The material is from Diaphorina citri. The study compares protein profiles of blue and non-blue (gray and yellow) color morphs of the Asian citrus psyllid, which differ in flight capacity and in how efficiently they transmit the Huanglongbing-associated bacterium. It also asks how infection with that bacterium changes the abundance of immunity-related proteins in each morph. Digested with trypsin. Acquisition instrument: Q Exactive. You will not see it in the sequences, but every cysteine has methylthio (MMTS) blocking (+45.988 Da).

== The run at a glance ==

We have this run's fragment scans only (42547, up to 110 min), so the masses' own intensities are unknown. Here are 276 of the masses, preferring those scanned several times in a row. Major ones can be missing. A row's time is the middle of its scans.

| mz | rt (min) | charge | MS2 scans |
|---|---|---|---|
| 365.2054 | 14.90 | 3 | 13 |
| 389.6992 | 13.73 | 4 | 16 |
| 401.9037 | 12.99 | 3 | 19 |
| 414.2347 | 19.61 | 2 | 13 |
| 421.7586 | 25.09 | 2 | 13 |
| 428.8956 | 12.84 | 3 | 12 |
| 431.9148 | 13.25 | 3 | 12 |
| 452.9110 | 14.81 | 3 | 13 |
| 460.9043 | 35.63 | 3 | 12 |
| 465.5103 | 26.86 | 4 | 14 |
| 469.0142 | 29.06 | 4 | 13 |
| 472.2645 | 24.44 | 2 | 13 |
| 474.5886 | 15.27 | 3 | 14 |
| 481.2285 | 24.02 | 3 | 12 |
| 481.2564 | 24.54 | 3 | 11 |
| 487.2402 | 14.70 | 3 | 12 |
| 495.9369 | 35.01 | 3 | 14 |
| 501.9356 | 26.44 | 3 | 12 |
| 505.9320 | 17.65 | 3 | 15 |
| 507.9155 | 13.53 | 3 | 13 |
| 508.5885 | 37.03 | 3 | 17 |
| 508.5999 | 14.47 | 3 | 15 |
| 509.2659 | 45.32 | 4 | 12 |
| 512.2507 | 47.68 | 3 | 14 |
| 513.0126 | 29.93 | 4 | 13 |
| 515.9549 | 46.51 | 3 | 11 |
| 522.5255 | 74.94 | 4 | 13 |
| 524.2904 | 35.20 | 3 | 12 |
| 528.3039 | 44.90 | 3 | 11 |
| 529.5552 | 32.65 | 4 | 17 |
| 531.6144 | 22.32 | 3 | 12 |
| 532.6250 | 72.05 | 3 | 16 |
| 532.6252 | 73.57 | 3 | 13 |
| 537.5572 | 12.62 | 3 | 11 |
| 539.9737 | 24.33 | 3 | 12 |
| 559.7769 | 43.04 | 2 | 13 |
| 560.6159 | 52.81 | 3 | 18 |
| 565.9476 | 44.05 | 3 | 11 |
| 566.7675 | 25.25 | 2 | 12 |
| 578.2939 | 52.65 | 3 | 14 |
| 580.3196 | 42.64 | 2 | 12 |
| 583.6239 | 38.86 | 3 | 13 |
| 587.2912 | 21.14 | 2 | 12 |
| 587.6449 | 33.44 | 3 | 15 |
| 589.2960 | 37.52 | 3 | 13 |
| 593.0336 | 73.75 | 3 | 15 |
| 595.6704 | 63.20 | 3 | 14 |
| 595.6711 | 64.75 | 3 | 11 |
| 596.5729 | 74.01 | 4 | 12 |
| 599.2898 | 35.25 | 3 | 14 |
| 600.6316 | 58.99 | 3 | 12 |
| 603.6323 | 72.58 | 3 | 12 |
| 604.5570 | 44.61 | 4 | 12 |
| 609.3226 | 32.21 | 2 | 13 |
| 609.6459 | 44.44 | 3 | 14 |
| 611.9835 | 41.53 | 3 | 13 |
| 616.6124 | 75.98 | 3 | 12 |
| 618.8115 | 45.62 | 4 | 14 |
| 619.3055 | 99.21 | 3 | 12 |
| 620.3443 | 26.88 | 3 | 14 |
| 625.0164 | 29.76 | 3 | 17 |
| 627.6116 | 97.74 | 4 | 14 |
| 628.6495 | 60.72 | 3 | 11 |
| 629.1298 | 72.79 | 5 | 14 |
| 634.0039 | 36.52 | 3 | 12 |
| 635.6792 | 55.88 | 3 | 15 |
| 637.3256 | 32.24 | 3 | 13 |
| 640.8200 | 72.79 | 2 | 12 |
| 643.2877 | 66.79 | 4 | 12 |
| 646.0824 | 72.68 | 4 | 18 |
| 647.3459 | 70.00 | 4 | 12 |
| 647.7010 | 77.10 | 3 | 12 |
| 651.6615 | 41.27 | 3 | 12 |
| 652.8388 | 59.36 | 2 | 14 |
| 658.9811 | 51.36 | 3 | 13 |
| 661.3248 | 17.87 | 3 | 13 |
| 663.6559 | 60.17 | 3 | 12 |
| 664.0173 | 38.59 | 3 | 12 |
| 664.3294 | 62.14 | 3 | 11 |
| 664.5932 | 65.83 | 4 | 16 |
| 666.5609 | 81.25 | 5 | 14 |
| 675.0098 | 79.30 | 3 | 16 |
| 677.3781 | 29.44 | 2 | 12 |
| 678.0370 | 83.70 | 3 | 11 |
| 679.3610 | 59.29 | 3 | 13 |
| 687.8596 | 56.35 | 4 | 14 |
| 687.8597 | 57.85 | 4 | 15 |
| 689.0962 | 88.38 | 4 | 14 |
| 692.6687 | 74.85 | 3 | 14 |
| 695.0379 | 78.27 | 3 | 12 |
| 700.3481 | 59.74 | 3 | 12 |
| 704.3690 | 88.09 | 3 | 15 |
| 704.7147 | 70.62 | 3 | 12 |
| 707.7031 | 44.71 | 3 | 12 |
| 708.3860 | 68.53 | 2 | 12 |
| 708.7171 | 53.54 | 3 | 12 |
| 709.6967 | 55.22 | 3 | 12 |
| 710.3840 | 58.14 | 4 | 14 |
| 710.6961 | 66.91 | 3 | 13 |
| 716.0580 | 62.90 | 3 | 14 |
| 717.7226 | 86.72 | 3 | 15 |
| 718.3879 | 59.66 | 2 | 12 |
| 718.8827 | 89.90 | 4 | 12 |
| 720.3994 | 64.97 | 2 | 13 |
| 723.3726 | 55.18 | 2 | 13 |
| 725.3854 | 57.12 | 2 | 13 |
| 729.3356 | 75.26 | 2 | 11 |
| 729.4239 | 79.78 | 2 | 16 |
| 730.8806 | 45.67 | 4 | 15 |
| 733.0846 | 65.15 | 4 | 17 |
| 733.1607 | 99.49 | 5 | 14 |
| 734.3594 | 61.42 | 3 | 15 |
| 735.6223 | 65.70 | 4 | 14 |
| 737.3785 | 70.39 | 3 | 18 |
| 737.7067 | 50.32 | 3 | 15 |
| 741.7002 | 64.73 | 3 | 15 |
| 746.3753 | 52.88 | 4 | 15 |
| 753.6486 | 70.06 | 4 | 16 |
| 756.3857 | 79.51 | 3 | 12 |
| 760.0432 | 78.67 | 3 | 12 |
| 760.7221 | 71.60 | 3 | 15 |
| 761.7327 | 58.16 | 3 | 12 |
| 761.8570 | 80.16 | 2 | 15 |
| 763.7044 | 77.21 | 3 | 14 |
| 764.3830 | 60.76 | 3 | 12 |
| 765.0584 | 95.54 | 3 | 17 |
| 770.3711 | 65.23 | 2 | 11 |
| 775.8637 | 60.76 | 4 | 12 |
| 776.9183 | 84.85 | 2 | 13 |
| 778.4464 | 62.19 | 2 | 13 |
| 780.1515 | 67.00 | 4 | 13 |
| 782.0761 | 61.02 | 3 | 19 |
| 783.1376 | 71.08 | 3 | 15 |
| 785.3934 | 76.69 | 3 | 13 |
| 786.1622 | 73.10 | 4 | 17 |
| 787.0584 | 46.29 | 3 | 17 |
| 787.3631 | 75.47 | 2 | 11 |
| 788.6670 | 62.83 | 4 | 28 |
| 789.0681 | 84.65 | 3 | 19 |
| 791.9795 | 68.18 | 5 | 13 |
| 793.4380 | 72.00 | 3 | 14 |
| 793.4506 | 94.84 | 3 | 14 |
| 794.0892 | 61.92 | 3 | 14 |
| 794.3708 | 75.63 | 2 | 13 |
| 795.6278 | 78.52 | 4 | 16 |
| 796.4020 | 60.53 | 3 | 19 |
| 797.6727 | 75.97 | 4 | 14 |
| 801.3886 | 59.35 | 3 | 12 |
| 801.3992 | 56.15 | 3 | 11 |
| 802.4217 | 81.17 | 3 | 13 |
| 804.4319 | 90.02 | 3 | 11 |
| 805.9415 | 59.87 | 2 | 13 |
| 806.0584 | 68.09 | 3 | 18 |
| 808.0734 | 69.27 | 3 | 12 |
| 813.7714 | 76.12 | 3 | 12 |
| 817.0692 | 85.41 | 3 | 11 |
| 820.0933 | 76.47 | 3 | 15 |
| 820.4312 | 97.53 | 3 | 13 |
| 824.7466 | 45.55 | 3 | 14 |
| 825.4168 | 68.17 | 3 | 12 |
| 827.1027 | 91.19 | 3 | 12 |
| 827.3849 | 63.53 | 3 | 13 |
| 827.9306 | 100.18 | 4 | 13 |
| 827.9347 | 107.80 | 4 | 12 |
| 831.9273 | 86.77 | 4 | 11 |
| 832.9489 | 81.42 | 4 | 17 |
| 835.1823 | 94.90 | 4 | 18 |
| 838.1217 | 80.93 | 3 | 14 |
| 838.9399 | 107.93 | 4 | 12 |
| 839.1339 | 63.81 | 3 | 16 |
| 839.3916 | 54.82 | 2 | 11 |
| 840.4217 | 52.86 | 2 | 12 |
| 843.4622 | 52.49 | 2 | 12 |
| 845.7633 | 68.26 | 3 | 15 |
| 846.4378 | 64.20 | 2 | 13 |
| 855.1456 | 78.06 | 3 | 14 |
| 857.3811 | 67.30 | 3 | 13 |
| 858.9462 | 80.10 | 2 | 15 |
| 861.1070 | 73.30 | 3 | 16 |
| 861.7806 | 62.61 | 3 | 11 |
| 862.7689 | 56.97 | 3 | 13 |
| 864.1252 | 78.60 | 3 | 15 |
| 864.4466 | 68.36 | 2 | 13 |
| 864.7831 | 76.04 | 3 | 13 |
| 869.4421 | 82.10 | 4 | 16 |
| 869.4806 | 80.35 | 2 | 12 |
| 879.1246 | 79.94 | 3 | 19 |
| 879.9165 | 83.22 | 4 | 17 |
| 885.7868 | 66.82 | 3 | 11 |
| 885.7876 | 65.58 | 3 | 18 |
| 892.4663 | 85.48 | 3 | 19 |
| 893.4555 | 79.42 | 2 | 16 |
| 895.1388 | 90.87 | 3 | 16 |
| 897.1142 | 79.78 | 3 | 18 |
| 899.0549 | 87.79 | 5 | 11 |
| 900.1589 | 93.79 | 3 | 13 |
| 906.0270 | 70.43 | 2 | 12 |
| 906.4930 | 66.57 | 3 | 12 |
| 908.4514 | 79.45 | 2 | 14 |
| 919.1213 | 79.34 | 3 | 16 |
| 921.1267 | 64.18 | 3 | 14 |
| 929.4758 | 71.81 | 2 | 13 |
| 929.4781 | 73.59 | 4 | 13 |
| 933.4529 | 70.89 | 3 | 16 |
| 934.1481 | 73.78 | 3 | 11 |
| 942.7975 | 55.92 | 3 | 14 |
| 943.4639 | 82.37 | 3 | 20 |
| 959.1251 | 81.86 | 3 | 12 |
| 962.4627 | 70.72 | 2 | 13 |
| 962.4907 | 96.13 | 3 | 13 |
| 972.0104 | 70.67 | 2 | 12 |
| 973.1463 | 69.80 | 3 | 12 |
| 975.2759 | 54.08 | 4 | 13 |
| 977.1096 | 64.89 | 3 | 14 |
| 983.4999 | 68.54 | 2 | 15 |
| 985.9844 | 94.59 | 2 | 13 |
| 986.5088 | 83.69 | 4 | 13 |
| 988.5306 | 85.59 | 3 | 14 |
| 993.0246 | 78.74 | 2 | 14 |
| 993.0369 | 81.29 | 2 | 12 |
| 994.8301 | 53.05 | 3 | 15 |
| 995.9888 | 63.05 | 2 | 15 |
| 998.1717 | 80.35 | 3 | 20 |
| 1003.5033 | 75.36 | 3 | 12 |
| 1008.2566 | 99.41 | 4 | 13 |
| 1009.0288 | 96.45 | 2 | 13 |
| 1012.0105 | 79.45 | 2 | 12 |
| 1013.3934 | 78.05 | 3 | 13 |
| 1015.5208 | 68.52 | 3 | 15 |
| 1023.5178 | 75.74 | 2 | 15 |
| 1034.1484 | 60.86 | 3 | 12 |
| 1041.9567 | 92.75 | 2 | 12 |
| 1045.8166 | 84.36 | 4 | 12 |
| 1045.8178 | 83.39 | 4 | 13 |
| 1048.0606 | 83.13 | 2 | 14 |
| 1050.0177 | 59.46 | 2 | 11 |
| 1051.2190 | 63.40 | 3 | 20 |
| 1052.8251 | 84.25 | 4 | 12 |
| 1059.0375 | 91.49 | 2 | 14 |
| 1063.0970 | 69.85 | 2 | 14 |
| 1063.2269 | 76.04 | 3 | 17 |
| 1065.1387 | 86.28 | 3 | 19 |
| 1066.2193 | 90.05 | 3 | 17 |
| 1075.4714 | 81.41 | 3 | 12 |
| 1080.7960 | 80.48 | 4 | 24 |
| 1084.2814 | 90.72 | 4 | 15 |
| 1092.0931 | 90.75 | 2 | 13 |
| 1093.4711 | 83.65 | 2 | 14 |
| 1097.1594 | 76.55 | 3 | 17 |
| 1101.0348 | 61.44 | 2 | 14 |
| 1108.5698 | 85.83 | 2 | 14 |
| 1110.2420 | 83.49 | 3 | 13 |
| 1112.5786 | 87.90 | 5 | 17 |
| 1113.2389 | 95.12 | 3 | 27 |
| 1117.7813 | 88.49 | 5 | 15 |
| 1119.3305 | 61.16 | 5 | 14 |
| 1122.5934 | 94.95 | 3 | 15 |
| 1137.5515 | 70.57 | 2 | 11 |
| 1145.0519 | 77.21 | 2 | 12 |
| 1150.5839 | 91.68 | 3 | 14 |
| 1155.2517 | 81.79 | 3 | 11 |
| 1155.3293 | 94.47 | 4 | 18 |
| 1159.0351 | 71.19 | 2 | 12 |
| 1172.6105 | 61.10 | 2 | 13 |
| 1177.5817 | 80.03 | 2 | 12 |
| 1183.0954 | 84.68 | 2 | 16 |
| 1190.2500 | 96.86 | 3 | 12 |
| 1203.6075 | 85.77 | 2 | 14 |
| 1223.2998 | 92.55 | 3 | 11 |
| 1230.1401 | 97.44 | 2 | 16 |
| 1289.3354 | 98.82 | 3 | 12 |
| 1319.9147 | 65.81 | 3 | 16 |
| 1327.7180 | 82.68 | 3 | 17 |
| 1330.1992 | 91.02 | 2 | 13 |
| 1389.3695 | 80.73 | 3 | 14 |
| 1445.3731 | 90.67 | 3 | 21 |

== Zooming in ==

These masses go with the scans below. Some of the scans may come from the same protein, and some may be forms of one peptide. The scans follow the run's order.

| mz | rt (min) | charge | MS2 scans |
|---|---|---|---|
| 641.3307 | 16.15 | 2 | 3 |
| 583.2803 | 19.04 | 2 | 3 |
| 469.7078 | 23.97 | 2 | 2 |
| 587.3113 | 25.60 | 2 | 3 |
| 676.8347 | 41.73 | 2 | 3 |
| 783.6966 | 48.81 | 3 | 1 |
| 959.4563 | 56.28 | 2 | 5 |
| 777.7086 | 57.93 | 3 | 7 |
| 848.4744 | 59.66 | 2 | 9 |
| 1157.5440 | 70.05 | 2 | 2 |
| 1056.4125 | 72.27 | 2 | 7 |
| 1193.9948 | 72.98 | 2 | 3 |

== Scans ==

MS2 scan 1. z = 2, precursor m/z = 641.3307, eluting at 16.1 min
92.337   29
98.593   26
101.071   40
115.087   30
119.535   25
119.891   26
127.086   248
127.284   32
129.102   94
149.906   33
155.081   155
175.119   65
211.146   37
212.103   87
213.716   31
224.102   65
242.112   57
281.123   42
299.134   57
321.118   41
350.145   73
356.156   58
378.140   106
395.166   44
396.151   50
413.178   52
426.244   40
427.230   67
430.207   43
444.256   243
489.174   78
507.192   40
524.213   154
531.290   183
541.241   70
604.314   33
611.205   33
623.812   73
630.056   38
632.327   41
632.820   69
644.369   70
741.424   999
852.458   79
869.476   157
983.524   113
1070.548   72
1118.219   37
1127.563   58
Peak labels: immonium Q = 101.071, a2 = 127.086, b2 = 155.081, y1 = 175.119, PL internal = 211.146, b3 = 212.103, PGS-H2O internal = 224.102, PGS internal = 242.112, b4-H2O = 281.123, b4 = 299.134, PGSN internal = 356.156, b5-H2O = 395.166, b5-NH3 = 396.151, b5 = 413.178, y4-H2O = 426.244, y4-NH3 = 427.230, y4 = 444.256, b6-NH3 = 524.213, y5 = 531.290, b6 = 541.241, y12-NH3 2+ = 604.314, parent-H2O 2+ = 632.327, parent-NH3 2+ = 632.820, y6 = 644.369, y7 = 741.424, y8-NH3 = 852.458, y8 = 869.476, y9 = 983.524, y10 = 1070.548, y11 = 1127.563
Possible identities:
#1 GPGSNQPLSPATR: 0.99

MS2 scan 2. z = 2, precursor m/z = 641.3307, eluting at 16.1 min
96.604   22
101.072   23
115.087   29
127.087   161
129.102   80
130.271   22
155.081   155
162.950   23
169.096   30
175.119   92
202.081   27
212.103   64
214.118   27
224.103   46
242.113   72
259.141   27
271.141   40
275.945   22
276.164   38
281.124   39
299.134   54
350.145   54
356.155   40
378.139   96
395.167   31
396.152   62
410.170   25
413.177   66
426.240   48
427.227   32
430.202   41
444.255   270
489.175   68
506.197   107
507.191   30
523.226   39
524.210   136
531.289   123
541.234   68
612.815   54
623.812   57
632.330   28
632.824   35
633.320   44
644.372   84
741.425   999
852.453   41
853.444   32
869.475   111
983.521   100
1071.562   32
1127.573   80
Same precursor as scan 1 and at about the same time. The peaks in common include that scan's y1, y4, y5, y6, y7, y8, y9 and y11.
Peak labels: immonium Q = 101.072, a2 = 127.087, b2 = 155.081, PA internal = 169.096, y1 = 175.119, SN internal = 202.081, b3 = 212.103, PGS-H2O internal = 224.103, PGS internal = 242.113, y2-NH3 = 259.141, a4 = 271.141, y2 = 276.164, b4-H2O = 281.124, b4 = 299.134, PGSN internal = 356.155, b5-H2O = 395.167, b5-NH3 = 396.152, b5 = 413.177, y4-H2O = 426.240, y4-NH3 = 427.227, y4 = 444.255, b6-H2O = 523.226, b6-NH3 = 524.210, y5 = 531.289, b6 = 541.234, y12 2+ = 612.815, parent-H2O 2+ = 632.330, parent-NH3 2+ = 632.824, parent-NH3 2+ 13C = 633.320, y6 = 644.372, y7 = 741.425, y8-NH3 = 852.453, y8 = 869.475, y9 = 983.521, y11 = 1127.573
Possible identities:
#1 GPGSNQPLSPATR: 0.99

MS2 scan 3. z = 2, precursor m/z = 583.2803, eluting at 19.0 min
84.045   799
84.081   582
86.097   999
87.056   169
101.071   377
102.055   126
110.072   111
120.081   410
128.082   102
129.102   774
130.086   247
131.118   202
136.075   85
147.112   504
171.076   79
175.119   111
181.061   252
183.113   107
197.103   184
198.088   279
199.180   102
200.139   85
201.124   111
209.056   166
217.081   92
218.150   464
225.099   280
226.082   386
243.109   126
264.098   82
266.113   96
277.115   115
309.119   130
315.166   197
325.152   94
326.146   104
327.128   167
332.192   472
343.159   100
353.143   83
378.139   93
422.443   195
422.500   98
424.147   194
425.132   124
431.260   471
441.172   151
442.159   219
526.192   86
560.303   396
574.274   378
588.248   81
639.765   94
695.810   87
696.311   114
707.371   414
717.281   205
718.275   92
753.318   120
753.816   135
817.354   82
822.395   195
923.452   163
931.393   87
Peak labels: immonium E-H2O = 84.045, immonium K-NH3 = 84.081, immonium N = 87.056, a1 = 101.071, immonium E = 102.055, immonium F = 120.081, y1-H2O = 129.102, y1-NH3 = 130.086, y1 = 147.112, y2-H2O = 200.139, y2-NH3 = 201.124, TD internal = 217.081, y2 = 218.150, b2-H2O = 225.099, b2-NH3 = 226.082, b2 = 243.109, y3-NH3 = 315.166, EVN-H2O internal = 325.152, b3-H2O = 326.146, b3-NH3 = 327.128, y3 = 332.192, EVN internal = 343.159, y4 = 431.260, b4-H2O = 441.172, b4-NH3 = 442.159, y5 = 560.303, parent-H2O 2+ = 574.274, y6 = 707.371, b6-H2O = 717.281, y7 = 822.395, y8 = 923.452
Possible identities:
#1 QNTDFEVNAK: 0.99

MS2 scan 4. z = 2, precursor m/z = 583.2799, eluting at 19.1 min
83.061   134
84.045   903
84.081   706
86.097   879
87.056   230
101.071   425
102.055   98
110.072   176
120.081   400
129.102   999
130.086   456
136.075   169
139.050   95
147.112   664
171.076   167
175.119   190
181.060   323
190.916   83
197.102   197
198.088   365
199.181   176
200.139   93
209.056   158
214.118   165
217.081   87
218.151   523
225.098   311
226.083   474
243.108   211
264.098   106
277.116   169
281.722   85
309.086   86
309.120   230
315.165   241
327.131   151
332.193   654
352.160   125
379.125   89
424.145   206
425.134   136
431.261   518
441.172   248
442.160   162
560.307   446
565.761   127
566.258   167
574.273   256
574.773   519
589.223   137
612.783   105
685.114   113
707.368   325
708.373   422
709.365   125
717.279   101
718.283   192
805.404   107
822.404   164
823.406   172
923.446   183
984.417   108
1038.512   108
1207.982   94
Same precursor as scan 3 and at about the same time. The peaks in common include that scan's y1, y2, y3, y4, y5, y6, y7 and y8.
Peak labels: immonium E-H2O = 84.045, immonium K-NH3 = 84.081, immonium N = 87.056, a1 = 101.071, immonium E = 102.055, immonium F = 120.081, y1-H2O = 129.102, y1-NH3 = 130.086, y1 = 147.112, y2-H2O = 200.139, VN internal = 214.118, TD internal = 217.081, y2 = 218.151, b2-H2O = 225.098, b2-NH3 = 226.083, b2 = 243.108, FE internal = 277.116, y3-NH3 = 315.165, b3-NH3 = 327.131, y3 = 332.193, y4 = 431.261, b4-H2O = 441.172, b4-NH3 = 442.160, y5 = 560.307, parent-H2O 2+ = 574.273, b5-NH3 = 589.223, y6 = 707.368, b6-H2O = 717.279, y7 = 822.404, y7 13C = 823.406, y8 = 923.446
Possible identities:
#1 QNTDFEVNAK: 0.99

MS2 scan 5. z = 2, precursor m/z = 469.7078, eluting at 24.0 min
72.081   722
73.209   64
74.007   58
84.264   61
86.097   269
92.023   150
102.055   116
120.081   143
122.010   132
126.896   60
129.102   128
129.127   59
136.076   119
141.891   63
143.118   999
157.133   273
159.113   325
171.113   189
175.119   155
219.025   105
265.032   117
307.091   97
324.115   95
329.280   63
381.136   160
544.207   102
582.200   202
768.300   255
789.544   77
Peak labels: immonium V = 72.081, immonium E = 102.055, a2 = 143.118, b2 = 171.113, y1 = 175.119, y2-NH3 = 307.091, y2 = 324.115, y4 = 582.200, y6 = 768.300
Possible identities:
#1 AVSVEECR: 0.99

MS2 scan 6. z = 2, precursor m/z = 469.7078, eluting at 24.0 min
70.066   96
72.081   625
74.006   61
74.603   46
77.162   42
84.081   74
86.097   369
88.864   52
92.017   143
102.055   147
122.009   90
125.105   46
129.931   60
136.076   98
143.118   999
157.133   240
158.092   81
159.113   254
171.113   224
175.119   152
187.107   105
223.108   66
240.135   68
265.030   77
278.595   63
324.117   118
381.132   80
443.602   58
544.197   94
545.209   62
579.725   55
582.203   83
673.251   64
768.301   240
Same precursor as scan 5 and at about the same time. Recurring here: that scan's b2, y1, y2, y4 and y6.
Peak labels: immonium V = 72.081, immonium E = 102.055, a2 = 143.118, y1-NH3 = 158.092, VS-CO internal = 159.113, b2 = 171.113, y1 = 175.119, VS internal = 187.107, b3-H2O = 240.135, y2 = 324.117, y4 = 582.203, y6 = 768.301
Possible identities:
#1 AVSVEECR: 0.99

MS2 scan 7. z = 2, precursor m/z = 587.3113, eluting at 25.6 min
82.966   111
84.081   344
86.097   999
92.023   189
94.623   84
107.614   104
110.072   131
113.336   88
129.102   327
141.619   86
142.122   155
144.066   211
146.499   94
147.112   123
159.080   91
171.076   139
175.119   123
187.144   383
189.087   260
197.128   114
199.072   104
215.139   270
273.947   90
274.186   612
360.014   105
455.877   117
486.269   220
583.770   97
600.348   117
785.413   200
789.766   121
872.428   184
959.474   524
Peak labels: immonium L/I = 86.097, TS-H2O internal = 171.076, y1 = 175.119, a2 = 187.144, TS internal = 189.087, b2-H2O = 197.128, b2 = 215.139, y2 = 274.186, y4 = 486.269, b8 = 785.413, y9 = 959.474
Possible identities:
#1 ITSSGLEPDVR: 0.99

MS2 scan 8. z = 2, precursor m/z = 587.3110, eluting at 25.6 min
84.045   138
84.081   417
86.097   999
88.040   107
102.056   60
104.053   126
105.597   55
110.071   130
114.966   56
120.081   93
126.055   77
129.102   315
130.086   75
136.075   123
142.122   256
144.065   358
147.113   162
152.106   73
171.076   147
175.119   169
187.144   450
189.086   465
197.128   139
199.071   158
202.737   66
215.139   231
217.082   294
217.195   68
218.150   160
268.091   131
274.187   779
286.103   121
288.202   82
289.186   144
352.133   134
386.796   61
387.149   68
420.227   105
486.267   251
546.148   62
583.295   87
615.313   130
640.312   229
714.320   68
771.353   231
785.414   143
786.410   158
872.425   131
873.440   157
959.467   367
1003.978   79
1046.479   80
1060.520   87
Same precursor as scan 7 and at about the same time. Shared peaks include that scan's b2, b8, y1, y2, y4 and y9.
Peak labels: immonium E-H2O = 84.045, immonium L/I = 86.097, immonium D = 88.040, immonium E = 102.056, y1 = 175.119, a2 = 187.144, b2-H2O = 197.128, b2 = 215.139, y2 = 274.187, y4 = 486.267, y5 = 615.313, b8 = 785.414, y9 = 959.467, y10 = 1060.520
Possible identities:
#1 ITSSGLEPDVR: 0.99
Likely also present: DTSTMGYMAAK [z=2] - y1 = 147.113, b2 = 217.082, y2 = 218.150, y3 = 289.186, y4 = 420.227, y6 = 640.312, y7 = 771.353

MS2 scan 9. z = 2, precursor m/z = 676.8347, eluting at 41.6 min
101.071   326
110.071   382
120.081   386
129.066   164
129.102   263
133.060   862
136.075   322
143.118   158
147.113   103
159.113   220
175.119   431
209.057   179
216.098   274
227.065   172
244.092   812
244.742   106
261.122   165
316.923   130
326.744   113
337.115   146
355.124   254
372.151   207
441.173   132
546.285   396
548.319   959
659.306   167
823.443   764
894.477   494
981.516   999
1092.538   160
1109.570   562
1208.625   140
Peak labels: immonium Q = 101.071, immonium F = 120.081, immonium Y = 136.075, y1 = 175.119, a2 = 216.098, b2-NH3 = 227.065, b2 = 244.092, PY internal = 261.122, b3-NH3 = 355.124, b3 = 372.151, b4-H2O = 441.173, y9-H2O 2+ = 546.285, y4 = 548.319, y6 = 823.443, y7 = 894.477, y8 = 981.516, y9-NH3 = 1092.538, y9 = 1109.570
Possible identities:
#1 DQQSAFQPYLR: 0.99

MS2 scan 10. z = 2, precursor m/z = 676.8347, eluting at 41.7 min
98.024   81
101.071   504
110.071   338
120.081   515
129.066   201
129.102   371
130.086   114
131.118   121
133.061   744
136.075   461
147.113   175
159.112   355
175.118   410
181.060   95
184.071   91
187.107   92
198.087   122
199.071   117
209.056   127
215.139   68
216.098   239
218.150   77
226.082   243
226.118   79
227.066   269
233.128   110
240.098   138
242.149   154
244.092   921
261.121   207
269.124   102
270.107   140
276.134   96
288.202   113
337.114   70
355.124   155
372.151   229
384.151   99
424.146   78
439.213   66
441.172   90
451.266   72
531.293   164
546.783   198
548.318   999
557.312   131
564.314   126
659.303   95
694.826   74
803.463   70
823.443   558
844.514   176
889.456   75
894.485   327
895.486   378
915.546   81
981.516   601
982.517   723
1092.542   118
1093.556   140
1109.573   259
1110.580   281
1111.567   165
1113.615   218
The same precursor as scan 9 and at about the same time. Recurring here: scan 9's b2, b3, y1, y4, y6, y7, y8 and y9.
Peak labels: immonium Q = 101.071, immonium F = 120.081, immonium Y = 136.075, y1 = 175.118, a2 = 216.098, b2-H2O = 226.082, QP internal = 226.118, b2-NH3 = 227.066, PY-CO internal = 233.128, b2 = 244.092, PY internal = 261.121, FQ internal = 276.134, y2 = 288.202, b3-NH3 = 355.124, b3 = 372.151, b4-H2O = 441.172, y3 = 451.266, y4-NH3 = 531.293, y4 = 548.318, y6 = 823.443, y7 = 894.485, y8 = 981.516, y8 13C = 982.517, y9-NH3 = 1092.542, y9 = 1109.573, y9 13C = 1110.580
Possible identities:
#1 DQQSAFQPYLR: 0.99

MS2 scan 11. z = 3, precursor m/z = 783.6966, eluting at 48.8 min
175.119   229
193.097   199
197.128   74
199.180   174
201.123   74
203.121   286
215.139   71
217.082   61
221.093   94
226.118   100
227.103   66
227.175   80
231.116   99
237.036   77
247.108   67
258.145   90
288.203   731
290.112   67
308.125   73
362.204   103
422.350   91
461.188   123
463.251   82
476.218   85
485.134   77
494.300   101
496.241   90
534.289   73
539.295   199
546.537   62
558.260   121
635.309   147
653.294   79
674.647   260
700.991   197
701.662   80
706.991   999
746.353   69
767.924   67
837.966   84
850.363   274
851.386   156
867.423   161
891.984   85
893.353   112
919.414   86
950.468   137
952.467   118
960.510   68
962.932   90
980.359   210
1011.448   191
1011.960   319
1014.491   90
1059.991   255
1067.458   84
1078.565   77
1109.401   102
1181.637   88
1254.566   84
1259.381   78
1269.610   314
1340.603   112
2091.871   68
Peak labels: a2 = 203.121, b2 = 231.116, y2-NH3 = 258.145, y3 = 362.204, y4 = 463.251, PSYQ internal = 476.218, y5 = 534.289, y12 2+ = 635.309, y18 3+ = 674.647, y19 3+ = 706.991, y8 = 867.423, y16 2+ = 919.414, y17 2+ = 962.932, y9 = 1014.491, y19 2+ = 1059.991, y12 = 1269.610
Possible identities:
#1 VMPPSYQCKPGTFGEFATSQK: 0.99

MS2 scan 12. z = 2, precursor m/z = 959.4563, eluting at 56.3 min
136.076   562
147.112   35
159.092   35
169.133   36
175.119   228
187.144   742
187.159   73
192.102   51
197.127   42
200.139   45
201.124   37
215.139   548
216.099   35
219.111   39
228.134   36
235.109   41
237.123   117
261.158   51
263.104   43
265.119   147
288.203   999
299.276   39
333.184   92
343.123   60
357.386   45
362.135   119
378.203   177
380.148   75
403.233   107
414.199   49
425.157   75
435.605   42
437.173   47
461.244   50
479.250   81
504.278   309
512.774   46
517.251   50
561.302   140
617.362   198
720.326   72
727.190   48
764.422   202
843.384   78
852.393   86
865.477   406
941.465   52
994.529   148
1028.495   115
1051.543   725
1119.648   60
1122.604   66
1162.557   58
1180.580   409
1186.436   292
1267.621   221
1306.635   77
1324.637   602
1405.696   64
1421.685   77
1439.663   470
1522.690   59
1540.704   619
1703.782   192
Peak labels: immonium Y = 136.076, y1 = 175.119, a2 = 187.144, b2-H2O = 197.127, b2 = 215.139, YT-CO internal = 237.123, FI internal = 261.158, YT internal = 265.119, y2 = 288.203, YTD-H2O internal = 362.135, b3 = 378.203, YTD internal = 380.148, y3 = 403.233, b4-H2O = 461.244, b4 = 479.250, y4 = 504.278, y5 = 617.362, y6 = 764.422, y15-H2O 2+ = 843.384, y15 2+ = 852.393, y7 = 865.477, y8 = 994.529, y9 = 1051.543, y10 = 1180.580, y11 = 1267.621, y12-H2O = 1306.635, y12 = 1324.637, y13 = 1439.663, y14-H2O = 1522.690, y14 = 1540.704, y15 = 1703.782
Possible identities:
#1 TLYTDGSEGETFITDIR: 0.99

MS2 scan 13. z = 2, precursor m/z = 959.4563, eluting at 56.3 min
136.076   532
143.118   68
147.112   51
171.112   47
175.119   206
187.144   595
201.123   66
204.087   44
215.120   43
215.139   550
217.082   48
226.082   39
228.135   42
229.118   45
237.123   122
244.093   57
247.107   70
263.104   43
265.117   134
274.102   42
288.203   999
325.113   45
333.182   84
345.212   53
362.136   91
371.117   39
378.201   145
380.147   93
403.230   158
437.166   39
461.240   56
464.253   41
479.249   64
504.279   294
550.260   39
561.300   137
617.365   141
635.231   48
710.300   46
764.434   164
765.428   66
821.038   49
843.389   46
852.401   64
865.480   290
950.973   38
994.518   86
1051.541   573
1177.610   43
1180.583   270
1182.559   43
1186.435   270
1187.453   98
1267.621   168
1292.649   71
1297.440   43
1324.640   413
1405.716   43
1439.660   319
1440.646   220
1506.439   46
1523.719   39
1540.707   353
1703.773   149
The same precursor as scan 12 and at about the same time. Recurring here: that scan's y9, y10, y11, y12, y13, y14, y15 and y15 2+.
Peak labels: immonium Y = 136.076, y1 = 175.119, a2 = 187.144, DI-CO internal = 201.123, b2 = 215.139, TD internal = 217.082, DI internal = 229.118, YT-CO internal = 237.123, YT-H2O internal = 247.107, YT internal = 265.117, TDG internal = 274.102, y2 = 288.203, YTD-H2O internal = 362.136, b3 = 378.201, YTD internal = 380.147, y3 = 403.230, YTDG internal = 437.166, b4-H2O = 461.240, b4 = 479.249, y4 = 504.279, y5 = 617.365, y6 = 764.434, y15-H2O 2+ = 843.389, y15 2+ = 852.401, y7 = 865.480, y8 = 994.518, y9 = 1051.541, y10 = 1180.583, y11 = 1267.621, y12 = 1324.640, y13 = 1439.660, y14 = 1540.707, y15 = 1703.773
Possible identities:
#1 TLYTDGSEGETFITDIR: 0.99

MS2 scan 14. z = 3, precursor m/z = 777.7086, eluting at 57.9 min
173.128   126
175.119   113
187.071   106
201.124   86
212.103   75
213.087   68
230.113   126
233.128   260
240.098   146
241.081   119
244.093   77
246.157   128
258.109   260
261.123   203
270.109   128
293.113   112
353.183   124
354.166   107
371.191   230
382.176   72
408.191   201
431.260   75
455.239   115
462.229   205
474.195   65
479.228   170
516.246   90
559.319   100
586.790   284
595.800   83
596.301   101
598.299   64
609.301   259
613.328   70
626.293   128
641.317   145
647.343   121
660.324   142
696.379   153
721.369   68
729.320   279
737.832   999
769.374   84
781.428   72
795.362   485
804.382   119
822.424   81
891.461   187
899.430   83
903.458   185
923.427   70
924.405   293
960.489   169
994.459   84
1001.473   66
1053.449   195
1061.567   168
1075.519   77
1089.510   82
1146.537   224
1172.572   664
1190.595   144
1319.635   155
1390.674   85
Peak labels: a2 = 230.113, b2-H2O = 240.098, b2-NH3 = 241.081, b2 = 258.109, b3-H2O = 353.183, b3-NH3 = 354.166, b3 = 371.191, YFA internal = 382.176, PYF internal = 408.191, PYFA internal = 479.228, b4-H2O = 516.246, y5 = 559.319, y10 2+ = 586.790, PYFAF internal = 626.293, y11 2+ = 660.324, y6 = 696.379, y13 2+ = 769.374, y15 2+ = 899.430, b7-H2O = 923.427, b7-NH3 = 924.405, y8 = 960.489, b8-H2O = 994.459, y9 = 1075.519, y10 = 1172.572, y11 = 1319.635, y12 = 1390.674
Possible identities:
#1 QEIYPYFAFPDTYHGNQLK: 0.99

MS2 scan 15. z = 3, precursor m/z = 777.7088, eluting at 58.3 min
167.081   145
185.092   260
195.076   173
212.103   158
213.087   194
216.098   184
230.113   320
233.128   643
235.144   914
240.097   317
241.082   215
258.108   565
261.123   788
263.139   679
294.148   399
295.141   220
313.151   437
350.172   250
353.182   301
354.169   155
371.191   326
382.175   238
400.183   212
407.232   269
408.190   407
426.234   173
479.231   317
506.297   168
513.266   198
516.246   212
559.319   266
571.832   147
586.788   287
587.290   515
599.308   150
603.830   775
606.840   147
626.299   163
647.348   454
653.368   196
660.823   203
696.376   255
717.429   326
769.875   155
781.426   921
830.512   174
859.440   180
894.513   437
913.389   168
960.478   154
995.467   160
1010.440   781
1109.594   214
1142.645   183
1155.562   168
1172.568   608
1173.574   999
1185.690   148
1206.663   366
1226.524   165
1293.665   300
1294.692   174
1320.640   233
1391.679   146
Same precursor as scan 14 and at about the same time. Shared peaks include scan 14's b2, b3, y5, y6, y10 and y10 2+.
Peak labels: a2 = 230.113, b2-H2O = 240.097, b2-NH3 = 241.082, b2 = 258.108, b3-H2O = 353.182, b3-NH3 = 354.169, b3 = 371.191, YFA internal = 382.175, PYF internal = 408.190, PYFA internal = 479.231, b4-H2O = 516.246, y5 = 559.319, y10 2+ = 586.788, PYFAF internal = 626.299, y6 = 696.376, y7 = 859.440, y10 = 1172.568
Possible identities:
#1 QEIYPYFAFPDTYHGNQLK: 0.90

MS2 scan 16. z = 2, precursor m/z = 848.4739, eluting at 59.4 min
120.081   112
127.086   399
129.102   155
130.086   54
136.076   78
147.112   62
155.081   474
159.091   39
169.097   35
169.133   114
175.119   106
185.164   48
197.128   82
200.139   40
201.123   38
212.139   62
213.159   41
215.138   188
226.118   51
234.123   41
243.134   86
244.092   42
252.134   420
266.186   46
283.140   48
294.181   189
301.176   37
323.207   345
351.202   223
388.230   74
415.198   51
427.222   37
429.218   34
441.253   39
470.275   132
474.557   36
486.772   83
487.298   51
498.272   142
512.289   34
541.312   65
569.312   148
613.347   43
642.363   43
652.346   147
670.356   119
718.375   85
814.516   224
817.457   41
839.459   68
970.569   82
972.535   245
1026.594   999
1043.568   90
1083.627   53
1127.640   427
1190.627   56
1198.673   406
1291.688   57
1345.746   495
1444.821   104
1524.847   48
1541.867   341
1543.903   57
Peak labels: immonium F = 120.081, a2 = 127.086, b2 = 155.081, PV-CO internal = 169.133, y1 = 175.119, LV-CO internal = 185.164, PV internal = 197.128, LV internal = 213.159, TI internal = 215.138, b3-H2O = 234.123, b3 = 252.134, PPV internal = 294.181, a4 = 323.207, b4 = 351.202, y3 = 388.230, PDTI internal = 427.222, PPVF internal = 441.253, y4-NH3 = 470.275, y4 = 487.298, b5 = 498.272, PPVFA internal = 512.289, a6 = 541.312, b6 = 569.312, a7 = 642.363, b7-H2O = 652.346, b7 = 670.356, y7 = 814.516, y9 = 1026.594, y10 = 1127.640, y11 = 1198.673, y12 = 1345.746, y13 = 1444.821, y14-NH3 = 1524.847, y14 = 1541.867
Possible identities:
#1 GPPVFATPDTILVVNR: 0.99

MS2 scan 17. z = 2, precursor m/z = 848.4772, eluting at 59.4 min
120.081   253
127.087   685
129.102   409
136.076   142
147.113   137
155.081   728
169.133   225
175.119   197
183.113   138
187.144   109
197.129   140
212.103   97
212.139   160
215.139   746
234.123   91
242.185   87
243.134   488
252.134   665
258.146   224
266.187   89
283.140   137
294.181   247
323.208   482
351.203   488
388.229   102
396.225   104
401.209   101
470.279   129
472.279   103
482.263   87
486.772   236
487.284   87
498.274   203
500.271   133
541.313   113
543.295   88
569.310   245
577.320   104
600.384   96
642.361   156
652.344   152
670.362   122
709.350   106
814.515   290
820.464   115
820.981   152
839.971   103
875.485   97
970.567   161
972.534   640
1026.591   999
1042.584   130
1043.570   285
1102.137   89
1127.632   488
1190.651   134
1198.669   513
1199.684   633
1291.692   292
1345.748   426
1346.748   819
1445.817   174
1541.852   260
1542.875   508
Same precursor as scan 16 and at about the same time. Shared peaks include that scan's y1, y3, y7, y9, y10, y11, y12 and y14.
Peak labels: immonium F = 120.081, a2 = 127.087, b2 = 155.081, PV-CO internal = 169.133, y1 = 175.119, TI-CO internal = 187.144, PV internal = 197.129, TI internal = 215.139, b3-H2O = 234.123, b3 = 252.134, PPV internal = 294.181, a4 = 323.208, b4 = 351.203, y3 = 388.229, y4-NH3 = 470.279, b5 = 498.274, a6 = 541.313, b6 = 569.310, y5 = 600.384, a7 = 642.361, b7-H2O = 652.344, b7 = 670.362, y7 = 814.515, parent-NH3 2+ = 839.971, y9 = 1026.591, y10 = 1127.632, y11 = 1198.669, y12 = 1345.748, y14 = 1541.852
Possible identities:
#1 GPPVFATPDTILVVNR: 0.99

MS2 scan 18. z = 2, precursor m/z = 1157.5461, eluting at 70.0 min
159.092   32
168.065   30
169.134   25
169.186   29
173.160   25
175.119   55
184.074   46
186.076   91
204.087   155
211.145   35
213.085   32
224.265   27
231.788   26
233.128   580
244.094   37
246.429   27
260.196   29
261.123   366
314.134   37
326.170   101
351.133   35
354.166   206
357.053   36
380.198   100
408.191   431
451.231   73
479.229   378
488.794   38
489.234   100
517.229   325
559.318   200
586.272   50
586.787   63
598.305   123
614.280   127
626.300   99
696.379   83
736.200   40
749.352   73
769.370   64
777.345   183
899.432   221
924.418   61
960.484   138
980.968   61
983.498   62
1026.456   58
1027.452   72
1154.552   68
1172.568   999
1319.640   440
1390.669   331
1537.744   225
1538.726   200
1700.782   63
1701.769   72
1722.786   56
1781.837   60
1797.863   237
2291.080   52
Compared with scan 14, this peptide measures about 17.03 Da lighter. Shared peaks include that scan's y6, y8, y10, y10 2+, y11, y12, y13 2+ and y15 2+. Shifted by that mass: that scan's b3 to 354.166.
Peak labels: a2 = 213.085, YP-CO internal = 233.128, y2 = 260.196, YP internal = 261.123, PDT internal = 314.134, a3 = 326.170, b3 = 354.166, PYF internal = 408.191, PYFA internal = 479.229, a4 = 489.234, b4 = 517.229, y5 = 559.318, y10 2+ = 586.787, b5 = 614.280, PYFAF internal = 626.300, y6 = 696.379, a6 = 749.352, y13 2+ = 769.370, b6 = 777.345, y15 2+ = 899.432, b7 = 924.418, y8 = 960.484, y16 2+ = 980.968, y10-H2O = 1154.552, y10 = 1172.568, y11 = 1319.640, y12 = 1390.669, y13 = 1537.744, y15 = 1797.863
Possible identities:
#1 [Gln->pyro-Glu]-QEIYPYFAFPDTYHGNQLK: 0.99

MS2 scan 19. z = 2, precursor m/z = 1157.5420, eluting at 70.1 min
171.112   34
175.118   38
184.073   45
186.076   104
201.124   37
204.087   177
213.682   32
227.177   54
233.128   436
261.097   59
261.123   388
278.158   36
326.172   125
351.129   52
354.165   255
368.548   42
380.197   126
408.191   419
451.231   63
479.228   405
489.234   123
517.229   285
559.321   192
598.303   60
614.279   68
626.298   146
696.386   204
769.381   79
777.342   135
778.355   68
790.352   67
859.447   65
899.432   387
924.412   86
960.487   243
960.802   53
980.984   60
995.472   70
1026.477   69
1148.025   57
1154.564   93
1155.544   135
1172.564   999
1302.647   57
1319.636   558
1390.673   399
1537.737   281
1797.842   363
Same precursor as scan 18 and at about the same time. Recurring here: that scan's y8, y10, y11, y12, y13, y13 2+, y15 and y15 2+.
Peak labels: YP-CO internal = 233.128, YP internal = 261.123, a3 = 326.172, b3 = 354.165, PYF internal = 408.191, PYFA internal = 479.228, a4 = 489.234, b4 = 517.229, y5 = 559.321, b5 = 614.279, PYFAF internal = 626.298, y6 = 696.386, y13 2+ = 769.381, b6 = 777.342, y7 = 859.447, y15 2+ = 899.432, b7 = 924.412, y8 = 960.487, y10-H2O = 1154.564, y10-NH3 = 1155.544, y10 = 1172.564, y11 = 1319.636, y12 = 1390.673, y13 = 1537.737, y15 = 1797.842
Possible identities:
#1 [Gln->pyro-Glu]-QEIYPYFAFPDTYHGNQLK: 0.99

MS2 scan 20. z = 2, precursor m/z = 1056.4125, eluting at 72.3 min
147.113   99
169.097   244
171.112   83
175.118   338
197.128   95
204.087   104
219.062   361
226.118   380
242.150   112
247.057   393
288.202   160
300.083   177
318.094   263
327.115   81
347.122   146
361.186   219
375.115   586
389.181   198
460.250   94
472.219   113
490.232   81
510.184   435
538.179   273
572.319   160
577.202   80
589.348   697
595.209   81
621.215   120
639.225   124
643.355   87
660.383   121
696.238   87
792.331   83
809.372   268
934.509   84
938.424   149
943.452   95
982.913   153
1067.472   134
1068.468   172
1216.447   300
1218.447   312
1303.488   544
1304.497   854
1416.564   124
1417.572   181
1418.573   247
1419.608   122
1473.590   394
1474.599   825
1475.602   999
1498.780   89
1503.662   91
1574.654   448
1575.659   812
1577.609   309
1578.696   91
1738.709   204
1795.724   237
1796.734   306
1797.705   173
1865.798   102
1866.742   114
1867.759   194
Peak labels: PA internal = 169.097, GL internal = 171.112, y1 = 175.118, a2 = 219.062, PAG internal = 226.118, b2 = 247.057, y2 = 288.202, b3-H2O = 300.083, b3 = 318.094, a4 = 347.122, b4 = 375.115, PAGY internal = 389.181, PAGYT internal = 490.232, a5 = 510.184, b5 = 538.179, y5-NH3 = 572.319, y5 = 589.348, b6-H2O = 621.215, b6 = 639.225, y6-NH3 = 643.355, y6 = 660.383, b7 = 696.238, y7 = 809.372, y8 = 938.424, y9 = 1067.472, y9 13C = 1068.468, y10 = 1216.447, y11 = 1303.488, y11 13C = 1304.497, y12 = 1416.564, y12 13C = 1417.572, y12 13C2 = 1418.573, y13 = 1473.590, y14 = 1574.654, y14 13C = 1575.659, y17 = 1865.798
Possible identities:
#1 CPAGYTGLSCEECAPGFIR: 0.99

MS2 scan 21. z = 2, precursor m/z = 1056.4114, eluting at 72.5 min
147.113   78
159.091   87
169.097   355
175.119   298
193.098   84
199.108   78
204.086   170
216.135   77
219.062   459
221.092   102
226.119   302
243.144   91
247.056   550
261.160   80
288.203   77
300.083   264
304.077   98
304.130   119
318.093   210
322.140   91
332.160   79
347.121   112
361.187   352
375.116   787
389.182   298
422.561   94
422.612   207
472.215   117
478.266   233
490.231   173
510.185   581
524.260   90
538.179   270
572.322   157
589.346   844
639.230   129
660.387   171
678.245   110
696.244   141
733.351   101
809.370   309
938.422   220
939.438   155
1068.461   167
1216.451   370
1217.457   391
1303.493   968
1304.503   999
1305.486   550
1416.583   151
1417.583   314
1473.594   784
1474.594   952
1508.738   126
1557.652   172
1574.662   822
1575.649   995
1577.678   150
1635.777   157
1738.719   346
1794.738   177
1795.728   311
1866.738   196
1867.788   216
Same precursor as scan 20 and at about the same time. The peaks in common include that scan's y6, y7, y8, y10, y11, y12, y13 and y14.
Peak labels: PA internal = 169.097, y1 = 175.119, GY-CO internal = 193.098, a2 = 219.062, GY internal = 221.092, PAG internal = 226.119, b2 = 247.056, FI internal = 261.160, y2 = 288.203, b3-H2O = 300.083, GYT-H2O internal = 304.130, b3 = 318.093, GYT internal = 322.140, a4 = 347.121, b4 = 375.116, PAGY internal = 389.182, PAGYT internal = 490.231, a5 = 510.185, b5 = 538.179, y5-NH3 = 572.322, y5 = 589.346, b6 = 639.230, y6 = 660.387, b7-H2O = 678.245, b7 = 696.244, y7 = 809.370, y8 = 938.422, y10 = 1216.451, y10 13C = 1217.457, y11 = 1303.493, y11 13C = 1304.503, y12 = 1416.583, y13 = 1473.594, y13 13C = 1474.594, y14 = 1574.662, y16 = 1794.738, y16 13C = 1795.728
Possible identities:
#1 CPAGYTGLSCEECAPGFIR: 0.99

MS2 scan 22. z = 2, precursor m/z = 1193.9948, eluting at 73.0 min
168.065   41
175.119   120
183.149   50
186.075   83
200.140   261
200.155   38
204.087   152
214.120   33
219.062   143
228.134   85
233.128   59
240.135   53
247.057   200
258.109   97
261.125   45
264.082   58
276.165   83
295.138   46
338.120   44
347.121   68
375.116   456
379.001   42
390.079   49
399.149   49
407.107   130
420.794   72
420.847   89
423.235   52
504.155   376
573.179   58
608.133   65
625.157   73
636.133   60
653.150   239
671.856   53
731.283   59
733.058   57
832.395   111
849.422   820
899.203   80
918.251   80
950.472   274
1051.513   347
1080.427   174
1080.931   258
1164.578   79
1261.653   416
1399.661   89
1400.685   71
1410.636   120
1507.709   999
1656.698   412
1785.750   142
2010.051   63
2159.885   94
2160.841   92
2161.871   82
Peak labels: y1 = 175.119, a2 = 200.140, PC-CO internal = 219.062, b2 = 228.134, PC internal = 247.057, QE internal = 258.109, y2 = 276.165, PCQ internal = 375.116, CQE internal = 407.107, y3 = 423.235, PCQE internal = 504.155, PCQEC internal = 653.150, b6 = 731.283, y7-NH3 = 832.395, y7 = 849.422, y8 = 950.472, y9 = 1051.513, y18 2+ = 1080.427, y18 2+ 13C = 1080.931, y11 = 1261.653, y12 = 1410.636, y13 = 1507.709, y14 = 1656.698, y15 = 1785.750
Possible identities:
#1 NIPCQECPCPLTTPSNQFTR: 0.99

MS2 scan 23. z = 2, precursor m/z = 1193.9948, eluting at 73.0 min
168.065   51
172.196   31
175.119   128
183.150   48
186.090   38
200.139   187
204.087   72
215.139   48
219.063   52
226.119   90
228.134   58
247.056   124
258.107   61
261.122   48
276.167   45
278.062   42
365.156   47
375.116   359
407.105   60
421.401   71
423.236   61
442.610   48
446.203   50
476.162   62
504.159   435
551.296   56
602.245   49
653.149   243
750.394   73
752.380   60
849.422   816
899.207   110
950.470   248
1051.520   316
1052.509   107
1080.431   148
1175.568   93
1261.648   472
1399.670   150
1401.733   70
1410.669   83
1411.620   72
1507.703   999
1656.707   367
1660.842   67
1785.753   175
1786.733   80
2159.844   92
Same precursor as scan 22 and at about the same time. Shared peaks include scan 22's y7, y8, y9, y11, y13, y14, y15 and y18 2+.
Peak labels: y1 = 175.119, a2 = 200.139, LT internal = 215.139, PC-CO internal = 219.063, b2 = 228.134, PC internal = 247.056, QE internal = 258.107, y2 = 276.167, CQ internal = 278.062, PCQ internal = 375.116, CQE internal = 407.105, y3 = 423.236, PCQE internal = 504.159, y4 = 551.296, b5 = 602.245, y6 = 752.380, y7 = 849.422, y8 = 950.470, y9 = 1051.520, y18 2+ = 1080.431, y11 = 1261.648, y12 = 1410.669, y13 = 1507.703, y14 = 1656.707, y15 = 1785.753, y18 = 2159.844
Possible identities:
#1 NIPCQECPCPLTTPSNQFTR: 0.99

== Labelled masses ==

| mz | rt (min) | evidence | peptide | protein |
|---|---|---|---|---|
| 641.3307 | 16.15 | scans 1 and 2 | GPGSNQPLSPATR | Basement membrane-specific heparan sulfate proteoglycan core protein (A0A3Q0ITJ2) |
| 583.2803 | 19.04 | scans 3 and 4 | QNTDFEVNAK | Basement membrane-specific heparan sulfate proteoglycan core protein (A0A3Q0ITJ2) |
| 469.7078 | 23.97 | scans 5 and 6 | AVSVEECR | Basement membrane-specific heparan sulfate proteoglycan core protein (A0A3Q0ITJ2) |
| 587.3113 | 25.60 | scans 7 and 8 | ITSSGLEPDVR | Basement membrane-specific heparan sulfate proteoglycan core protein (A0A3Q0ITJ2) |
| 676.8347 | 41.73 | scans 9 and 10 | DQQSAFQPYLR | Basement membrane-specific heparan sulfate proteoglycan core protein (A0A3Q0ITJ2) |
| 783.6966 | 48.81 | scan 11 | VMPPSYQCKPGTFGEFATSQK | Basement membrane-specific heparan sulfate proteoglycan core protein (A0A3Q0ITJ2) |
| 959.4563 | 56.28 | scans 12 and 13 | TLYTDGSEGETFITDIR | Basement membrane-specific heparan sulfate proteoglycan core protein (A0A3Q0ITJ2) |
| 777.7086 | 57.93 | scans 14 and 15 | QEIYPYFAFPDTYHGNQLK | Basement membrane-specific heparan sulfate proteoglycan core protein (A0A3Q0ITJ2) |
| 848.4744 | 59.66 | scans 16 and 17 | GPPVFATPDTILVVNR | Basement membrane-specific heparan sulfate proteoglycan core protein (A0A3Q0ITJ2) |
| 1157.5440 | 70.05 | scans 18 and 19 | [Gln->pyro-Glu]-QEIYPYFAFPDTYHGNQLK | Basement membrane-specific heparan sulfate proteoglycan core protein (A0A3Q0ITJ2) |
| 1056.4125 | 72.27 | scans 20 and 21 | CPAGYTGLSCEECAPGFIR | Basement membrane-specific heparan sulfate proteoglycan core protein (A0A3Q0ITJ2) |
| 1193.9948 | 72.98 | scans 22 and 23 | NIPCQECPCPLTTPSNQFTR | Basement membrane-specific heparan sulfate proteoglycan core protein (A0A3Q0ITJ2) |

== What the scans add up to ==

- Scans 1, 2, 3, 4, 5, 6, 7, 8, 9, 10, 11, 12, 13, 14, 15, 16, 17, 18, 19, 20, 21, 22 and 23: 11 peptides of Basement membrane-specific heparan sulfate proteoglycan core protein (LOC103509453, A0A3Q0ITJ2). These scans cover residues 226-262, 311-321, 330-359, 403-412, 426-438, 455-471, 485-511 and 539-558 of its 3125 residues.